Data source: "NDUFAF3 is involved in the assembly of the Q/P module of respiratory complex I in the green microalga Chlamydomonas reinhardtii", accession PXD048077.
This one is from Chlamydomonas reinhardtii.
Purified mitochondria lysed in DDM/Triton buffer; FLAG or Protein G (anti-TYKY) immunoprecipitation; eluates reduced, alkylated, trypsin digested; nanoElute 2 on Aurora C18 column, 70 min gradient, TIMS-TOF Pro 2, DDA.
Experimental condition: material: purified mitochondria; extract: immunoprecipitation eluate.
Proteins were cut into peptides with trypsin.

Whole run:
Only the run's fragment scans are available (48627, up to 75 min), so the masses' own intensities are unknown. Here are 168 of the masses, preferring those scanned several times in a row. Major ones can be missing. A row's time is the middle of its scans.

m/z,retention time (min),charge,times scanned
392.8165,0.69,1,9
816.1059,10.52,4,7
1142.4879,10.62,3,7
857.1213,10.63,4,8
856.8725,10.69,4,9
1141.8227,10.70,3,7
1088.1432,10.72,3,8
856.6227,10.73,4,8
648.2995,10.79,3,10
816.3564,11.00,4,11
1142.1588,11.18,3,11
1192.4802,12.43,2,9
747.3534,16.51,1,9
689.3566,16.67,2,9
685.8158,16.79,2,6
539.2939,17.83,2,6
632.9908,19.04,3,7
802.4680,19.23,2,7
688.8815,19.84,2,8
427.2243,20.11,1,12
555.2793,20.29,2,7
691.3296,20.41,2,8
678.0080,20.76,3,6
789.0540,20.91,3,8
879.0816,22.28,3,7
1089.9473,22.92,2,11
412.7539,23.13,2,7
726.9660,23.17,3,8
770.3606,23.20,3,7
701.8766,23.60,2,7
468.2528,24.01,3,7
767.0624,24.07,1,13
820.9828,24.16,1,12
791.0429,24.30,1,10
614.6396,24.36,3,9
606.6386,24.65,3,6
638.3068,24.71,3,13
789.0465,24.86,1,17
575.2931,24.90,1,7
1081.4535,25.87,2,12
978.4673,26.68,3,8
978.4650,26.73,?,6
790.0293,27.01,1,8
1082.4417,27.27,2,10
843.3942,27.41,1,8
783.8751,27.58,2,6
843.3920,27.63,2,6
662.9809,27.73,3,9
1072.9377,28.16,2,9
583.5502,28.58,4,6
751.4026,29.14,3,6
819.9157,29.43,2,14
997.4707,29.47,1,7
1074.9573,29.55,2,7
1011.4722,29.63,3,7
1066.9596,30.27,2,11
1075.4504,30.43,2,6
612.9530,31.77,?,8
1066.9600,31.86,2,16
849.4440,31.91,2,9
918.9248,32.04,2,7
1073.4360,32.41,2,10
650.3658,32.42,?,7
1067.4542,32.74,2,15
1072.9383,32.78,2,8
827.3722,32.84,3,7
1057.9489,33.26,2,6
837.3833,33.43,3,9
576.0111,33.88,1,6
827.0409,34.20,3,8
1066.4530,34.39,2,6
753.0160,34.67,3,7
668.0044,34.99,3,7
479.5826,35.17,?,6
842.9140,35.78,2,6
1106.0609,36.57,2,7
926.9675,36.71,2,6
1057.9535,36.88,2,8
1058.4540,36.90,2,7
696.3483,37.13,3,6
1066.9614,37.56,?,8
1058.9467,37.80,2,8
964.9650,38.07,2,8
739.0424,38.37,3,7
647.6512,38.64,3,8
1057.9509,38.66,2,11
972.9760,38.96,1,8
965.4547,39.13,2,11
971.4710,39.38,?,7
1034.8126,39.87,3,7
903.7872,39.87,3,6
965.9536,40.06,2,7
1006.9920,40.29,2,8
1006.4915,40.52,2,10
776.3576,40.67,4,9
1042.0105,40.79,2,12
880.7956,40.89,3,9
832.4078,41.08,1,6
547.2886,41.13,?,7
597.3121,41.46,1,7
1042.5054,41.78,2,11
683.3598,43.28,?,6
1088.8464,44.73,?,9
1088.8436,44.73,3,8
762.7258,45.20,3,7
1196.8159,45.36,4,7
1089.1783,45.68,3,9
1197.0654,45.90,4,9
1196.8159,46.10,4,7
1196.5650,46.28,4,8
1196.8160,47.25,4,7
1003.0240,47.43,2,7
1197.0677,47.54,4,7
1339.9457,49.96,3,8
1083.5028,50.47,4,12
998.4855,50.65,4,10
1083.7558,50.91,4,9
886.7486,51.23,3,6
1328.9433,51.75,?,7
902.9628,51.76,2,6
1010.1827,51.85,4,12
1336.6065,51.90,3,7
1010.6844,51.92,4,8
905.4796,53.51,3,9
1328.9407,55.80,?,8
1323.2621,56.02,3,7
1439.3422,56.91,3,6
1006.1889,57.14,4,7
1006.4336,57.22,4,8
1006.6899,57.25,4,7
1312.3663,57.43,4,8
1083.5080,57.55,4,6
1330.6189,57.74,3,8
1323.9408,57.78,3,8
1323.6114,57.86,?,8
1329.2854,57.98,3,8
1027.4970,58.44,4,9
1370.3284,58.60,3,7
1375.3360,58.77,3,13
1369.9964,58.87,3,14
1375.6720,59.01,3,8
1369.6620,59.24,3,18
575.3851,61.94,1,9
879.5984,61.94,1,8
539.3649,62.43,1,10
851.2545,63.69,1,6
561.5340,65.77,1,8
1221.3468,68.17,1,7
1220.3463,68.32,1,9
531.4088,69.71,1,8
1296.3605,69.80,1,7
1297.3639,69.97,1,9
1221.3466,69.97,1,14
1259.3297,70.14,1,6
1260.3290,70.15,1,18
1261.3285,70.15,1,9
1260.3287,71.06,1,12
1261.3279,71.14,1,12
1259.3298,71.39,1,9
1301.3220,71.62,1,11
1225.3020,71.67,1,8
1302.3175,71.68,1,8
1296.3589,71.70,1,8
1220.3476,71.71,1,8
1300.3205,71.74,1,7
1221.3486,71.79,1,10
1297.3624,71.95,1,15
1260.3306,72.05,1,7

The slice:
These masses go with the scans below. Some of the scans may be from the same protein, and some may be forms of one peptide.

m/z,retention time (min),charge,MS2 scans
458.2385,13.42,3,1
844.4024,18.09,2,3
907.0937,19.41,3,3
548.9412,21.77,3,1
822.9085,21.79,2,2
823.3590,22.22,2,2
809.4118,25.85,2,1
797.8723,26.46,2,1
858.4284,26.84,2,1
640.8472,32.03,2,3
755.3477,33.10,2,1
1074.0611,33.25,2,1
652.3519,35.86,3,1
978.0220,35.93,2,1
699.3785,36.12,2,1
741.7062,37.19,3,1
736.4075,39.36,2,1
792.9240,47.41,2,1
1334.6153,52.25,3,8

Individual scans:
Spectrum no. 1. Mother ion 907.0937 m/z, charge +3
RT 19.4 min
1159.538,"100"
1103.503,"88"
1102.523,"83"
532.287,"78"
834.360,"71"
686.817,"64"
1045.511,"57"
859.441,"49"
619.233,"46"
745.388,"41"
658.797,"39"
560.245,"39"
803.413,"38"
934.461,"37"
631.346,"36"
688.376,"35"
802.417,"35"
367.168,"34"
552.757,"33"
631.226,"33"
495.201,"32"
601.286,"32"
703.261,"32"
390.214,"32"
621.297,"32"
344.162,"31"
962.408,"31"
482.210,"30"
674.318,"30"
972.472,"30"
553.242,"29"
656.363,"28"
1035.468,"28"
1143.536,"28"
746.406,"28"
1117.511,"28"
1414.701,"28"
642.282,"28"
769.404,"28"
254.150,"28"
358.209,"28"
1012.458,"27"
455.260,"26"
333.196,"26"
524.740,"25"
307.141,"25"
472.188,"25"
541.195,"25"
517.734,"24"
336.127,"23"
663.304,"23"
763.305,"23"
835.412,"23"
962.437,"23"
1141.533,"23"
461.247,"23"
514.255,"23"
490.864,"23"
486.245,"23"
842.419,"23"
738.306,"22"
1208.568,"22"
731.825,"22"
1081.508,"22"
Best match: SGSGSGSGSGIQAAAGTGAVGGGEGGGGVAAGSAR, probability 0.90
Fragment assignments: 390.214 [y4+], 461.247 [y5+], 532.287 [y6+], 631.346 [y7+], 688.376 [y8+], 745.388 [y9+], 802.417 [y10+], 859.441 [y11+], 1045.511 [y13+], 1102.523 [y14+], 1159.538 [y15+], 834.360 [b11+], 962.408 [b12+], 842.419 [y11-NH3+], 514.255 [y13-H2O++], 1141.533 [y15-H2O+], 621.297 [y16-NH3++], 835.412 [y22-NH3++], 934.461 [y24-H2O++], 703.261 [b10-H2O+]

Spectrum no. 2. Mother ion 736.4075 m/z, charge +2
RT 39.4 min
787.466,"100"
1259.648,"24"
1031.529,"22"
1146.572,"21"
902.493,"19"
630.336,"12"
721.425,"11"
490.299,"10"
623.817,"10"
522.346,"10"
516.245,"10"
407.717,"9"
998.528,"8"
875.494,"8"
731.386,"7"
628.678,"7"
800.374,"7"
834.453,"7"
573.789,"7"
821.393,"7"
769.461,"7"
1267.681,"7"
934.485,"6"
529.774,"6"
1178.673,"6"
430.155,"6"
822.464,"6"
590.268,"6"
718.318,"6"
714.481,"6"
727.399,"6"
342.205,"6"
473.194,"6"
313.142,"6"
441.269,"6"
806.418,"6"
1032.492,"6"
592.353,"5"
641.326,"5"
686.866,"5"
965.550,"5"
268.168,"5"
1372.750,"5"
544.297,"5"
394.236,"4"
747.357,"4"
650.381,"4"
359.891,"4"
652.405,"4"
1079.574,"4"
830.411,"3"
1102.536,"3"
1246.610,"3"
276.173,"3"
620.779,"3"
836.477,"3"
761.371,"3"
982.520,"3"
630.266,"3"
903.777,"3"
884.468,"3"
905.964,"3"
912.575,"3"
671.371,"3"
Best match: VLLDEDPVTTLTR, probability 0.99
Fragment assignments: 490.299 [y4+], 787.466 [y7+], 394.236 [y7++], 902.493 [y8+], 1031.529 [y9+], 1146.572 [y10+], 573.789 [y10++], 1259.648 [y11+], 630.336 [y11++], 1372.750 [y12+], 686.866 [y12++], 441.269 [b4+], 982.520 [b9+], 769.461 [y7-H2O+], 884.468 [y8-H2O+], 727.399 [precursor-H2O++], 342.205 [int LLD]

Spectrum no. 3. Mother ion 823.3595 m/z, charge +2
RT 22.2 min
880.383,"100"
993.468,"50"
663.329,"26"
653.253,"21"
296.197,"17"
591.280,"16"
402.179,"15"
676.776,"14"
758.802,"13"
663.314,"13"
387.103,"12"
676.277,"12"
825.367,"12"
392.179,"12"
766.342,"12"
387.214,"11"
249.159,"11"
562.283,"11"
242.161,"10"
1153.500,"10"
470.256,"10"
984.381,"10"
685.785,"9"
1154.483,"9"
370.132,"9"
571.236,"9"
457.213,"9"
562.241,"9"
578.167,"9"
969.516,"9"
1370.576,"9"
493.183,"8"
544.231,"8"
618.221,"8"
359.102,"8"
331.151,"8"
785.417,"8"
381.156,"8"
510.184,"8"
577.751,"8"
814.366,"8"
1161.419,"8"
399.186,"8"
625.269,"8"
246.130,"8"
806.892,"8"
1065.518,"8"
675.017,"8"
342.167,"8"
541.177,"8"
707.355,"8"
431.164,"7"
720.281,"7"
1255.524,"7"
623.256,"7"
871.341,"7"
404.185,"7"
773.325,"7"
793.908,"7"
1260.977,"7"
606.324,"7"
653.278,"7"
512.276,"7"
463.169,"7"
Best match: IYDTC(+57.02)IGC(+57.02)TQC(+57.02)VR, probability 0.99
Fragment assignments: 562.283 [y4+], 663.329 [y5+], 880.383 [y7+], 993.468 [y8+], 1153.500 [y9+], 392.179 [b3+], 766.342 [b6+], 676.277 [y11-H2O++], 676.776 [y11-NH3++], 249.159 [a2+], 814.366 [precursor-H2O++]

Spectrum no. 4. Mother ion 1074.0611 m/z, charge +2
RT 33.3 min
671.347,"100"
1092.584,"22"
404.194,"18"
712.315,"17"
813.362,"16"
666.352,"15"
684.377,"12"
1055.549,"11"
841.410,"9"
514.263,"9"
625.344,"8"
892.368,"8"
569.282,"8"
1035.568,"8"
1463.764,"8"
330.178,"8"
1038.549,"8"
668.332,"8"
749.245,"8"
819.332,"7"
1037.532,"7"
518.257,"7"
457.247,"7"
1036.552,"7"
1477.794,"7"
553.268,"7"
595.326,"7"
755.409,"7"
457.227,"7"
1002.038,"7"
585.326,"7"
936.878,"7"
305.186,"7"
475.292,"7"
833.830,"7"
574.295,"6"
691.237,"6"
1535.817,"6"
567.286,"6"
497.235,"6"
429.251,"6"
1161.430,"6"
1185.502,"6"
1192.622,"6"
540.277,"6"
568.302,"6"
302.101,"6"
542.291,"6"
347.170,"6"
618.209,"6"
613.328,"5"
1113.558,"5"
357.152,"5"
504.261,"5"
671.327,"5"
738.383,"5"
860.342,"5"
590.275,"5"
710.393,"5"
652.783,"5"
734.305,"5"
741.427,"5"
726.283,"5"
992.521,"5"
Best match: SGQLAGVAAGGSVGPPAVPAVGN(+0.98)GR, probability 0.95
Fragment assignments: 347.170 [y3+], 404.194 [y4+], 574.295 [y6+], 671.347 [y7+], 1035.568 [y11+], 1092.584 [y12+], 1463.764 [y17+], 1002.038 [y23++], 457.247 [b5+], 514.263 [b6+], 613.328 [b7+], 684.377 [b8+], 755.409 [b9+], 1055.549 [b13+], 497.235 [b6-NH3+], 595.326 [b7-H2O+], 666.352 [b8-H2O+], 738.383 [b9-NH3+], 1037.532 [b13-H2O+]

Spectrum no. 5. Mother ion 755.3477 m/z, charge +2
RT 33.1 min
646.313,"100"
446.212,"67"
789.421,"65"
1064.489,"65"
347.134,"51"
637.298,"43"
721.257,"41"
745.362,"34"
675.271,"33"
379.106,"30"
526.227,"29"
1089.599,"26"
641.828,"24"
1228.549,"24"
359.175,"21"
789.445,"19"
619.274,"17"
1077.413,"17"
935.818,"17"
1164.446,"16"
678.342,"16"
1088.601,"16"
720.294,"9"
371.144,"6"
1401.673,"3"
Best match: SMQVC(+57.02)DGPEFLAR, probability 0.90
Fragment assignments: 789.421 [y7+], 1064.489 [y9+], 646.313 [y11++], 347.134 [b3+], 446.212 [b4+], 721.257 [b6+], 637.298 [y11-H2O++], 359.175 [int MQV]

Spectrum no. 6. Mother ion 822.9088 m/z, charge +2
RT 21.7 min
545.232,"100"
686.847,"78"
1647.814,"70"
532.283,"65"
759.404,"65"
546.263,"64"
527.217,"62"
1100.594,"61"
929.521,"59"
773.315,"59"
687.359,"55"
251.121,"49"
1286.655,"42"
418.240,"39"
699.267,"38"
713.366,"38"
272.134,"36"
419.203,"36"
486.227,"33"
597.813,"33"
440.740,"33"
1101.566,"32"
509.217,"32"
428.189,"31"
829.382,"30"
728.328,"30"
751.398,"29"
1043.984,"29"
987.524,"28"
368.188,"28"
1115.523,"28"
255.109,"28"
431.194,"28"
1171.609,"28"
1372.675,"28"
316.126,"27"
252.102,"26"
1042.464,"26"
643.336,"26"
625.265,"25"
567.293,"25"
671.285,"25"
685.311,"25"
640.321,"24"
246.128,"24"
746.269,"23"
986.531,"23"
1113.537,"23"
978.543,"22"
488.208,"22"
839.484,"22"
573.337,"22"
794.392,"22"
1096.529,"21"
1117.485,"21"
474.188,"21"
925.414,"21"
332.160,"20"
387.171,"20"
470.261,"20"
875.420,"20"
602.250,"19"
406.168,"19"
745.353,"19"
Best match: GGSASGGAGGGGLGGLGGGVSR, probability 0.99
Fragment assignments: 418.240 [y4+], 532.283 [y6+], 759.404 [y9+], 929.521 [y11+], 986.531 [y12+], 1100.594 [y14+], 1171.609 [y15+], 643.336 [y17++], 1372.675 [y18+], 686.847 [y18++], 794.392 [y21++], 474.188 [b7+], 545.232 [b8+], 602.250 [b9+], 773.315 [b12+], 1113.537 [b16+], 713.366 [y19-H2O++], 255.109 [b4-H2O+], 527.217 [b8-H2O+], 925.414 [b14-H2O+]

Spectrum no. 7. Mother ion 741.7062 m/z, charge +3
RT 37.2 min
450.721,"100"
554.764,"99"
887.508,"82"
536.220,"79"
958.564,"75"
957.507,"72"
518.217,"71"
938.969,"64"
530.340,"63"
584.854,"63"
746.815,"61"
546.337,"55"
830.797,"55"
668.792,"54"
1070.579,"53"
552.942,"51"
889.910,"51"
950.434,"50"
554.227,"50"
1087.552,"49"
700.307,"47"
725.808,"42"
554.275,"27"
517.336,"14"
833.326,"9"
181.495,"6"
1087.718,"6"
Best match: TGHGSGGLPADGEEAELQAVLSK, probability 0.60
Fragment assignments: 517.336 [y5+], 887.508 [y8+], 958.564 [y9+], 554.227 [b7+], 950.434 [b11+], 668.792 [b15++], 1070.579 [y10-NH3+], 536.220 [b7-H2O+]

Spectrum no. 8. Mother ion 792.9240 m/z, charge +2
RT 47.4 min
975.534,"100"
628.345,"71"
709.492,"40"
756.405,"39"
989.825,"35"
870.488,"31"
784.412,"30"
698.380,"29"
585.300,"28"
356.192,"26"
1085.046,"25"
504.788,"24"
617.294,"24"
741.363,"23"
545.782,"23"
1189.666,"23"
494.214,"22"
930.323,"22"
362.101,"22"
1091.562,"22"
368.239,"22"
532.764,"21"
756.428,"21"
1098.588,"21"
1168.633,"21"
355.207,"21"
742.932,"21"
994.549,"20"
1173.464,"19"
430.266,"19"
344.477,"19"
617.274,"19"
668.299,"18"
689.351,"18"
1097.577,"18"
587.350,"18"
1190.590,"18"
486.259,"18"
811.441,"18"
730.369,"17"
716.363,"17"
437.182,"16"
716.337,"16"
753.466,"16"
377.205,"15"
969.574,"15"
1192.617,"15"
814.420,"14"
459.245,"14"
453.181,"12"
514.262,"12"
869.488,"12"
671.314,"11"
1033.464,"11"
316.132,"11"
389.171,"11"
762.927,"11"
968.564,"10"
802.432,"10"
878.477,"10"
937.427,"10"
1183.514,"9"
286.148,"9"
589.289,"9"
Best match: VWMAEVLQPLNER, probability 0.90
Fragment assignments: 628.345 [y5+], 756.405 [y6+], 869.488 [y7+], 968.564 [y8+], 1097.577 [y9+], 1168.633 [y10+], 617.274 [b5+], 716.337 [b6+], 286.148 [y2-H2O+], 514.262 [y4-NH3+], 784.412 [precursor-NH3++], 1098.588 [y9+ iso1]

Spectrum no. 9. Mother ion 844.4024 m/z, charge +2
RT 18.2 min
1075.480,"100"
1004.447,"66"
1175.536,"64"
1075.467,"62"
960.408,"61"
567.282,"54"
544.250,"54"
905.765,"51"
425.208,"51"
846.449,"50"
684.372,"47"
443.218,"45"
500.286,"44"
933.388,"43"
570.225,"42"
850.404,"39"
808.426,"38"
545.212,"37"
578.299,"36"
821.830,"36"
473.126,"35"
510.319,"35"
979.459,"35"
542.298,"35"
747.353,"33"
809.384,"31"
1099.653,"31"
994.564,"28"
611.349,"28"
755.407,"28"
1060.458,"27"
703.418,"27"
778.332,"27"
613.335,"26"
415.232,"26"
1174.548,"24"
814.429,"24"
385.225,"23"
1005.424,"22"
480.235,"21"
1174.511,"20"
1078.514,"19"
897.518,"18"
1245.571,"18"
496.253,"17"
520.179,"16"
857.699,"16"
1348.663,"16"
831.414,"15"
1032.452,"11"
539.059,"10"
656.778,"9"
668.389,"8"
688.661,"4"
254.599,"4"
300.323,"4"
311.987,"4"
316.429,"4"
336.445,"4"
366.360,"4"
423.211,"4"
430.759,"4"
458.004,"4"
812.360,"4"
Best match: AQAATAVAAADADADAER, probability 0.70
Fragment assignments: 933.388 [y9+], 1004.447 [y10+], 1075.467 [y11+], 1174.548 [y12+], 1245.571 [y13+], 443.218 [b5+], 613.335 [b7+], 684.372 [b8+], 755.407 [b9+], 425.208 [b5-H2O+], 496.253 [b6-H2O+], 808.426 [b10-H2O+], 415.232 [a5+]

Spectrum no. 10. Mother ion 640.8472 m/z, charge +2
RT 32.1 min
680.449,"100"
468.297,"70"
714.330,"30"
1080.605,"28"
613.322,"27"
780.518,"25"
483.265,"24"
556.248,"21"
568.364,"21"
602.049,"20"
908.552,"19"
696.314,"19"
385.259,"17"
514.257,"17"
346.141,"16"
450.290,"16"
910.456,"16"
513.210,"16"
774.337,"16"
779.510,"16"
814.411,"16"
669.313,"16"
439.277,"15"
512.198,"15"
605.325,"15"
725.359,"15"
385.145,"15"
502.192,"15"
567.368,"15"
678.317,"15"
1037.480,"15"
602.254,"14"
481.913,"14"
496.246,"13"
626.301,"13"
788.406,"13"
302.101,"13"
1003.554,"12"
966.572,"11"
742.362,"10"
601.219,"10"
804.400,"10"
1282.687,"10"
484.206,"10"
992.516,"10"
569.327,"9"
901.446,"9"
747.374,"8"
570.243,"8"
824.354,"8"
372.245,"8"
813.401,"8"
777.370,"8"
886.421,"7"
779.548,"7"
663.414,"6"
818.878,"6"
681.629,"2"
Best match: AEN(+0.98)GEVLVPVPR, probability 0.75
Fragment assignments: 468.297 [y4+], 567.368 [y5+], 680.449 [y6+], 779.510 [y7+], 908.552 [y8+], 1080.605 [y10+], 605.325 [y11++], 714.330 [b7+], 813.401 [b8+], 910.456 [b9+], 663.414 [y6-NH3+], 696.314 [b7-H2O+], 302.101 [int EN(+0.98)G]

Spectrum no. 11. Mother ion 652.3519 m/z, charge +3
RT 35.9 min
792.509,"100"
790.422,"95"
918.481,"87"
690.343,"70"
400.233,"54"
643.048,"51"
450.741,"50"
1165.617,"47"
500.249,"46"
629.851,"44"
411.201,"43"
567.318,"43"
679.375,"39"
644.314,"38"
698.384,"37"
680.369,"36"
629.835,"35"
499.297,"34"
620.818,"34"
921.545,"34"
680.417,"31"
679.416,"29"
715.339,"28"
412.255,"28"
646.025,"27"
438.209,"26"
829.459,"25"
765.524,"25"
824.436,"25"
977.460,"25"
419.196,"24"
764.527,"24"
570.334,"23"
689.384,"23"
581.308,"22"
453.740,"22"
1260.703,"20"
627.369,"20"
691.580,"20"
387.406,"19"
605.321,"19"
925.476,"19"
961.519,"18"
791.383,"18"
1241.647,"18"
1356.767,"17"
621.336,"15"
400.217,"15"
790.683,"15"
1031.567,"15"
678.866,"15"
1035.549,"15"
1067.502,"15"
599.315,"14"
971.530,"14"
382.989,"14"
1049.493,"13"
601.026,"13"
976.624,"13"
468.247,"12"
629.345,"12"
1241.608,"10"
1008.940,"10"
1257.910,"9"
Best match: GAGTAAAVVPELQYQVQPR, probability 0.99
Fragment assignments: 400.233 [y3+], 499.297 [y4+], 627.369 [y5+], 790.422 [y6+], 918.481 [y7+], 1031.567 [y8+], 629.345 [y10++], 678.866 [y11++], 500.249 [b7+], 599.315 [b8+], 698.384 [b9+], 1165.617 [b13+], 620.818 [y10-NH3++], 411.201 [b6-H2O+], 581.308 [b8-H2O+], 680.369 [b9-H2O+], 468.247 [int PELQ]

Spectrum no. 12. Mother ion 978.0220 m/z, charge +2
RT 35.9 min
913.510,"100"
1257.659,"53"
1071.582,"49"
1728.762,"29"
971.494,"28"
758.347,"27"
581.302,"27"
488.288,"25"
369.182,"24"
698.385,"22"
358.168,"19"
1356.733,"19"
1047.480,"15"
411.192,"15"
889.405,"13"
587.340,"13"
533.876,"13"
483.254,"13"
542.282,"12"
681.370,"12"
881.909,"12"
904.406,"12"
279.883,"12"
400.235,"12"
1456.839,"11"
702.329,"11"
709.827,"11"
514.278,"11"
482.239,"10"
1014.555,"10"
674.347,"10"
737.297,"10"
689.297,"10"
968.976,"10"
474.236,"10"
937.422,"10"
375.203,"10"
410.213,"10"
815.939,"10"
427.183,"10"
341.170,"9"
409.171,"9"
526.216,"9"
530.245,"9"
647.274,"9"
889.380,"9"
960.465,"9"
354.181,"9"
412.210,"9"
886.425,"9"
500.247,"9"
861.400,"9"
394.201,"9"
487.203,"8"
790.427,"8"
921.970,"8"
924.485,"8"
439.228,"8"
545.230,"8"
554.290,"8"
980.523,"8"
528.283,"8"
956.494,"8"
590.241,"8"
Same neutral mass as scan 11, in a different charge state and at about the same time. The peaks in common include that scan's b7+, b9+, y3+ and y6+.
Best match: GAGTAAAVVPELQYQVQPR, probability 0.90
Fragment assignments: 400.235 [y3+], 790.427 [y6+], 1257.659 [y10+], 1356.733 [y11+], 358.168 [b5+], 500.247 [b7+], 698.385 [b9+], 924.485 [b11+], 1014.555 [y8-NH3+], 411.192 [b6-H2O+], 482.239 [b7-H2O+], 581.302 [b8-H2O+]

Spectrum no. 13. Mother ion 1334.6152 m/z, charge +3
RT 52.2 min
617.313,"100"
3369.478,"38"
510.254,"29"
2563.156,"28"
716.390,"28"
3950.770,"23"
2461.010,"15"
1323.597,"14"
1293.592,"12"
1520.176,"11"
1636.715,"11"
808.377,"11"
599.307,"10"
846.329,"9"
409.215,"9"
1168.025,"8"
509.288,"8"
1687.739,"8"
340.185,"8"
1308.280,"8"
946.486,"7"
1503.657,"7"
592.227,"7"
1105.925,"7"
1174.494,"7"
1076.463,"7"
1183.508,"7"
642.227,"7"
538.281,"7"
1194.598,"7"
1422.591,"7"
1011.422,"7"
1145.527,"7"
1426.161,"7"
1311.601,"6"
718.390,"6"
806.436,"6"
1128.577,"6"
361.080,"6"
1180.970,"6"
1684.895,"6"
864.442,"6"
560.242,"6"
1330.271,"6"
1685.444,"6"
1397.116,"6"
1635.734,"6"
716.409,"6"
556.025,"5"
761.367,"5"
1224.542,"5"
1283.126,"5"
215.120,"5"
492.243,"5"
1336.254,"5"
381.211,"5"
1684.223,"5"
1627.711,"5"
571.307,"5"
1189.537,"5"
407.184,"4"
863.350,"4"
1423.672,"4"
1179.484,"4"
Best match: unassigned

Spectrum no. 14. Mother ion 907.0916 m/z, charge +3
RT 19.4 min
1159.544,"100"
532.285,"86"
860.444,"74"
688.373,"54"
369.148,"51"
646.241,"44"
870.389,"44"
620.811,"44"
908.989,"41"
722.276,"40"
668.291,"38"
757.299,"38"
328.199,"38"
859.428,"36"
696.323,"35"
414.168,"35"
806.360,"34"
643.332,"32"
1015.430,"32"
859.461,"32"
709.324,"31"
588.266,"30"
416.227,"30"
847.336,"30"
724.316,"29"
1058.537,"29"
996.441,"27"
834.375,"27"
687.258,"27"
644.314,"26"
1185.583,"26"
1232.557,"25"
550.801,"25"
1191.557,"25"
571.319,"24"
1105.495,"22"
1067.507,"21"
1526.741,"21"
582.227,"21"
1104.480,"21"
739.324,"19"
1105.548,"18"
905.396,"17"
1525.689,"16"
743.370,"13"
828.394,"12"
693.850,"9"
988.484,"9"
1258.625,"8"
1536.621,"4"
Same precursor as scan 1 and at about the same time. The peaks in common include that scan's b11+, y6+, y8+, y11+ and y15+.
Best match: SGSGSGSGSGIQAAAGTGAVGGGEGGGGVAAGSAR, probability 0.90
Fragment assignments: 532.285 [y6+], 688.373 [y8+], 859.428 [y11+], 988.484 [y12+], 1159.544 [y15+], 1258.625 [y16+], 693.850 [y18++], 834.375 [b11+], 1104.480 [b14+], 1232.557 [b16+], 620.811 [y16-H2O++], 1526.741 [y20-H2O+], 646.241 [b9-H2O+], 1015.430 [b13-H2O+]

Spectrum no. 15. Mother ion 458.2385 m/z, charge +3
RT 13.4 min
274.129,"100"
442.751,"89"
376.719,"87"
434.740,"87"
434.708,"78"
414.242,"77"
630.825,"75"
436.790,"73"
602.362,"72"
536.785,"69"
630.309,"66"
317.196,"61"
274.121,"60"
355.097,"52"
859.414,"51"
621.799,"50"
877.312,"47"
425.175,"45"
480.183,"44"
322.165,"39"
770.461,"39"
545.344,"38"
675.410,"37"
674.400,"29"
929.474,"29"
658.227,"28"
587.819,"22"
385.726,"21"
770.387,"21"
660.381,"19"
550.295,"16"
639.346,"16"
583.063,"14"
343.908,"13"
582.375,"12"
Best match: LC(+57.02)NTGGPAGELKR, probability 0.99
Fragment assignments: 545.344 [y4+], 602.362 [y5+], 770.461 [y7+], 385.726 [y7++], 414.242 [y8++], 442.751 [y9++], 550.295 [y11++], 630.309 [y12++], 274.121 [b2+], 376.719 [y7-H2O++], 621.799 [y12-NH3++]

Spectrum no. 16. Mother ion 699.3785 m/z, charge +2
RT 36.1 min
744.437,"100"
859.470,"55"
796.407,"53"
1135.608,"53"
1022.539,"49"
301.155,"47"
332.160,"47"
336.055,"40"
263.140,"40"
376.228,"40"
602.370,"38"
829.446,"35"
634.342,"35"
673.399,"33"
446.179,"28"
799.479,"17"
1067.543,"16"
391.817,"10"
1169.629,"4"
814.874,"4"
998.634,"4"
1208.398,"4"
Best match: VYLYDAASGAVLR, probability 0.99
Fragment assignments: 602.370 [y6+], 673.399 [y7+], 744.437 [y8+], 859.470 [y9+], 1022.539 [y10+], 1135.608 [y11+], 263.140 [b2+], 376.228 [b3+], 796.407 [b7+]

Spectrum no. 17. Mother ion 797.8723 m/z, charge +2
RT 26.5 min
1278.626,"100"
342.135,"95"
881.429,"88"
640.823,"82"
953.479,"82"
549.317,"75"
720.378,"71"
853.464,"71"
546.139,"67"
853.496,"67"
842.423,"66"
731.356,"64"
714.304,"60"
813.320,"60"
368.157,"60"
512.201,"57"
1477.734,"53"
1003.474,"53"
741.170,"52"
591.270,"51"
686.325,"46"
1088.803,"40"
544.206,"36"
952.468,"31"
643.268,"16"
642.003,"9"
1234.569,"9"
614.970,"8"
Best match: MADPEVAASATEFQK, probability 0.60
Fragment assignments: 881.429 [y8+], 952.468 [y9+], 544.206 [b5+], 643.268 [b6+], 714.304 [b7+]

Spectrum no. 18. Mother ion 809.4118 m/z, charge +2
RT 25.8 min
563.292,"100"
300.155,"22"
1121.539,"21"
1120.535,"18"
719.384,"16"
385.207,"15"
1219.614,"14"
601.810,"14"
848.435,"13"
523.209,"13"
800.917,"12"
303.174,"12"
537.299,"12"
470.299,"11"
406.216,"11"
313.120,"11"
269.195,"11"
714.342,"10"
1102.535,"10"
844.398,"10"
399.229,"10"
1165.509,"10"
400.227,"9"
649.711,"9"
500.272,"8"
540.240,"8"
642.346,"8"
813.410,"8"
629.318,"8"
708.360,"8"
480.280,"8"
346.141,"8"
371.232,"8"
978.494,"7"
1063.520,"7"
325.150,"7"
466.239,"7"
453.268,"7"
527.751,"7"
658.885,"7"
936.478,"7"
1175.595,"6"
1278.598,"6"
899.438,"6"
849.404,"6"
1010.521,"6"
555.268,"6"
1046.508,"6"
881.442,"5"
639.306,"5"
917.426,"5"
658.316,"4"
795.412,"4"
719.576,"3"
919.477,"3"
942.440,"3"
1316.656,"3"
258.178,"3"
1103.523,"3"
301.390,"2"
Best match: EIGVVGSQEGVPYQR, probability 0.99
Fragment assignments: 303.174 [y2+], 466.239 [y3+], 563.292 [y4+], 719.384 [y6+], 848.435 [y7+], 1063.520 [y9+], 1120.535 [y10+], 1219.614 [y11+], 300.155 [b3+], 399.229 [b4+], 642.346 [b7+], 899.438 [b9+], 1046.508 [y9-NH3+], 1102.535 [y10-H2O+], 1103.523 [y10-NH3+], 480.280 [b5-H2O+], 537.299 [b6-H2O+], 881.442 [b9-H2O+], 800.917 [precursor-NH3++], 1121.539 [y10+ iso1]

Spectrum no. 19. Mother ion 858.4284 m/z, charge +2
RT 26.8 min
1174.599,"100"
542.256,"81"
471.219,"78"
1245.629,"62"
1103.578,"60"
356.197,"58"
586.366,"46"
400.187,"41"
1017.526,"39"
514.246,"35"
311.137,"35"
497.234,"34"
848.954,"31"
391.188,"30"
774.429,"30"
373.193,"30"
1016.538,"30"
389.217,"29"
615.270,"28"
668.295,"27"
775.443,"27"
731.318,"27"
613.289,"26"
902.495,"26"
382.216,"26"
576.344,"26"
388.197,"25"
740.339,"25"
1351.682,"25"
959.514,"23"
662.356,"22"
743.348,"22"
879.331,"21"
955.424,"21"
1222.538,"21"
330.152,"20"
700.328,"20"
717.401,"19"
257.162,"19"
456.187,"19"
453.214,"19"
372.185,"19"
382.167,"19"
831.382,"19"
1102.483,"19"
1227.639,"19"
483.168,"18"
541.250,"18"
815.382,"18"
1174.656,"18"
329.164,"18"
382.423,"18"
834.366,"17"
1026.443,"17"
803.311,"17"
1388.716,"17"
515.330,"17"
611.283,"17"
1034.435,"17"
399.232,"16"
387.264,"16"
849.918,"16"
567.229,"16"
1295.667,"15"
Best match: AAADAAAASGGQGMAQLVR, probability 0.99
Fragment assignments: 387.264 [y3+], 515.330 [y4+], 586.366 [y5+], 717.401 [y6+], 774.429 [y7+], 902.495 [y8+], 959.514 [y9+], 1016.538 [y10+], 1103.578 [y11+], 1174.599 [y12+], 1245.629 [y13+], 400.187 [b5+], 471.219 [b6+], 542.256 [b7+], 613.289 [b8+], 700.328 [b9+], 257.162 [y2-NH3+], 1227.639 [y13-H2O+], 743.348 [y16-NH3++], 311.137 [b4-H2O+], 382.167 [b5-H2O+], 453.214 [b6-H2O+], 372.185 [a5+], 849.918 [precursor-NH3++]

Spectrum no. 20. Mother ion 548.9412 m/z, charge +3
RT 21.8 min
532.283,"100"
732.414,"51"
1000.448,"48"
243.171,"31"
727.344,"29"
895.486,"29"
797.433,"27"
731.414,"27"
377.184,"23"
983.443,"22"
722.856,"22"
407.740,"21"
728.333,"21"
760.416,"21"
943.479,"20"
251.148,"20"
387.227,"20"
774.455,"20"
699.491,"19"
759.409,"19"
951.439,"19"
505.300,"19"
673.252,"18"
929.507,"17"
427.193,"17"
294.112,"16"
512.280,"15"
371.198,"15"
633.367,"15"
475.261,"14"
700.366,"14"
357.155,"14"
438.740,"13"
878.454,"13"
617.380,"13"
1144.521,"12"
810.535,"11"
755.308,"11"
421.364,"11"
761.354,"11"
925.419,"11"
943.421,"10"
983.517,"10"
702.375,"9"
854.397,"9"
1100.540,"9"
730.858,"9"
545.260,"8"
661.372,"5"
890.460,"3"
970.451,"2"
Same neutral mass as scan 6, at another charge and at about the same time. The peaks in common include scan 6's y6+, y9+ and y11+.
Best match: GGSASGGAGGGGLGGLGGGVSR, probability 0.90
Fragment assignments: 475.261 [y5+], 532.283 [y6+], 759.409 [y9+], 929.507 [y11+], 943.421 [b14+], 1000.448 [b15+], 755.308 [b12-H2O+], 925.419 [b14-H2O+]

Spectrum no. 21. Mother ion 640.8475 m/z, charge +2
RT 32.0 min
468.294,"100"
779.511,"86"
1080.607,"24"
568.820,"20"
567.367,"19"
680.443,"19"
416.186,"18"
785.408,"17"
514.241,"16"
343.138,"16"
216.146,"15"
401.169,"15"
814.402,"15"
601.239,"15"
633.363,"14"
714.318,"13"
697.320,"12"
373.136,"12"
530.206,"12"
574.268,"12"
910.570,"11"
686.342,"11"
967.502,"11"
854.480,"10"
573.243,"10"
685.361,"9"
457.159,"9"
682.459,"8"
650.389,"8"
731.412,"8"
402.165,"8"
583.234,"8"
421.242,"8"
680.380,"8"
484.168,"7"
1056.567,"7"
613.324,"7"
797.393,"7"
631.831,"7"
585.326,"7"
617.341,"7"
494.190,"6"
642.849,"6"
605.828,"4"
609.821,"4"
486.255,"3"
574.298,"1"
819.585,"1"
Best match: AEN(+0.98)GEVLVPVPR, probability 0.95
Fragment assignments: 468.294 [y4+], 567.367 [y5+], 680.443 [y6+], 779.511 [y7+], 1080.607 [y10+], 373.136 [b4+], 601.239 [b6+], 714.318 [b7+], 484.168 [b5-H2O+], 583.234 [b6-H2O+], 631.831 [precursor-H2O++], 401.169 [int N(+0.98)GEV]

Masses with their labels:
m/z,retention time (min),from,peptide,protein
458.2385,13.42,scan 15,LC(+57.02)NTGGPAGELKR,"Ribosome-recycling factor, chloroplastic (A0A2K3D720)"
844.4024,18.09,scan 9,AQAATAVAAADADADAER (uncertain),"Uncharacterized protein (A0A2K3DSL8), if the peptide is right"
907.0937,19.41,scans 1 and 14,SGSGSGSGSGIQAAAGTGAVGGGEGGGGVAAGSAR,Uncharacterized protein (A0A2K3DFL2)
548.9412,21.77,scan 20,GGSASGGAGGGGLGGLGGGVSR,Uncharacterized protein (A0A2K3DFL2)
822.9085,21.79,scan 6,GGSASGGAGGGGLGGLGGGVSR,Uncharacterized protein (A0A2K3DFL2)
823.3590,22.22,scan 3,IYDTC(+57.02)IGC(+57.02)TQC(+57.02)VR,psaC
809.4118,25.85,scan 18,EIGVVGSQEGVPYQR,Uncharacterized protein (A0A2K3D9G3)
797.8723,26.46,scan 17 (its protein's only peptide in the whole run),MADPEVAASATEFQK (uncertain),"Prokaryotic-type class I peptide chain release factors domain-containing protein (A0A2K3CVR4), if the peptide is right (rests on one peptide)"
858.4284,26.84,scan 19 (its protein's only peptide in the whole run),AAADAAAASGGQGMAQLVR,Phospholipid/glycerol acyltransferase domain-containing protein (A0A2K3CPD5) (rests on one peptide)
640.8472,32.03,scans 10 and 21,AEN(+0.98)GEVLVPVPR,"Ribosome-recycling factor, chloroplastic (A0A2K3D720)"
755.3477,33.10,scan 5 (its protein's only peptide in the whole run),SMQVC(+57.02)DGPEFLAR,Uncharacterized protein (A0A2K3E8C3) (rests on one peptide)
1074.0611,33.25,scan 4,SGQLAGVAAGGSVGPPAVPAVGN(+0.98)GR,Uncharacterized protein (A0A2K3DFL2)
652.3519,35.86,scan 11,GAGTAAAVVPELQYQVQPR,Uncharacterized protein (A0A2K3DFL2)
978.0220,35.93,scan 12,GAGTAAAVVPELQYQVQPR,Uncharacterized protein (A0A2K3DFL2)
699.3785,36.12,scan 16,VYLYDAASGAVLR,Uncharacterized protein (A0A2K3D9G3)
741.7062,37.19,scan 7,TGHGSGGLPADGEEAELQAVLSK (uncertain),"Uncharacterized protein (A0A2K3DSL8), if the peptide is right"
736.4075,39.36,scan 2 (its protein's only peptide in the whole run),VLLDEDPVTTLTR,Uncharacterized protein (A0A2K3CU25) (rests on one peptide)
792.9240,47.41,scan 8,VWMAEVLQPLNER,Uncharacterized protein (A0A2K3DFL2)
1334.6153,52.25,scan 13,no label,-

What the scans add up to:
- Scans 1, 4, 6, 8, 11, 12, 14 and 20: 5 peptides of Uncharacterized protein (CHLRE_09g411300v5, A0A2K3DFL2). These scans cover residues 25-46, 135-147, 271-330 and 344-362 of its 369 residues.
- Scans 15 and 21: 2 peptides of Ribosome-recycling factor, chloroplastic (CHLRE_12g545177v5, A0A2K3D720). These scans cover residues 187-198 and 235-247 of its 278 residues. Scan 10 may belong here too.
- Scans 16 and 18: 2 peptides of Uncharacterized protein (CHLRE_10g425050v5, A0A2K3D9G3). These scans cover residues 16-30 and 987-999 of its 1140 residues.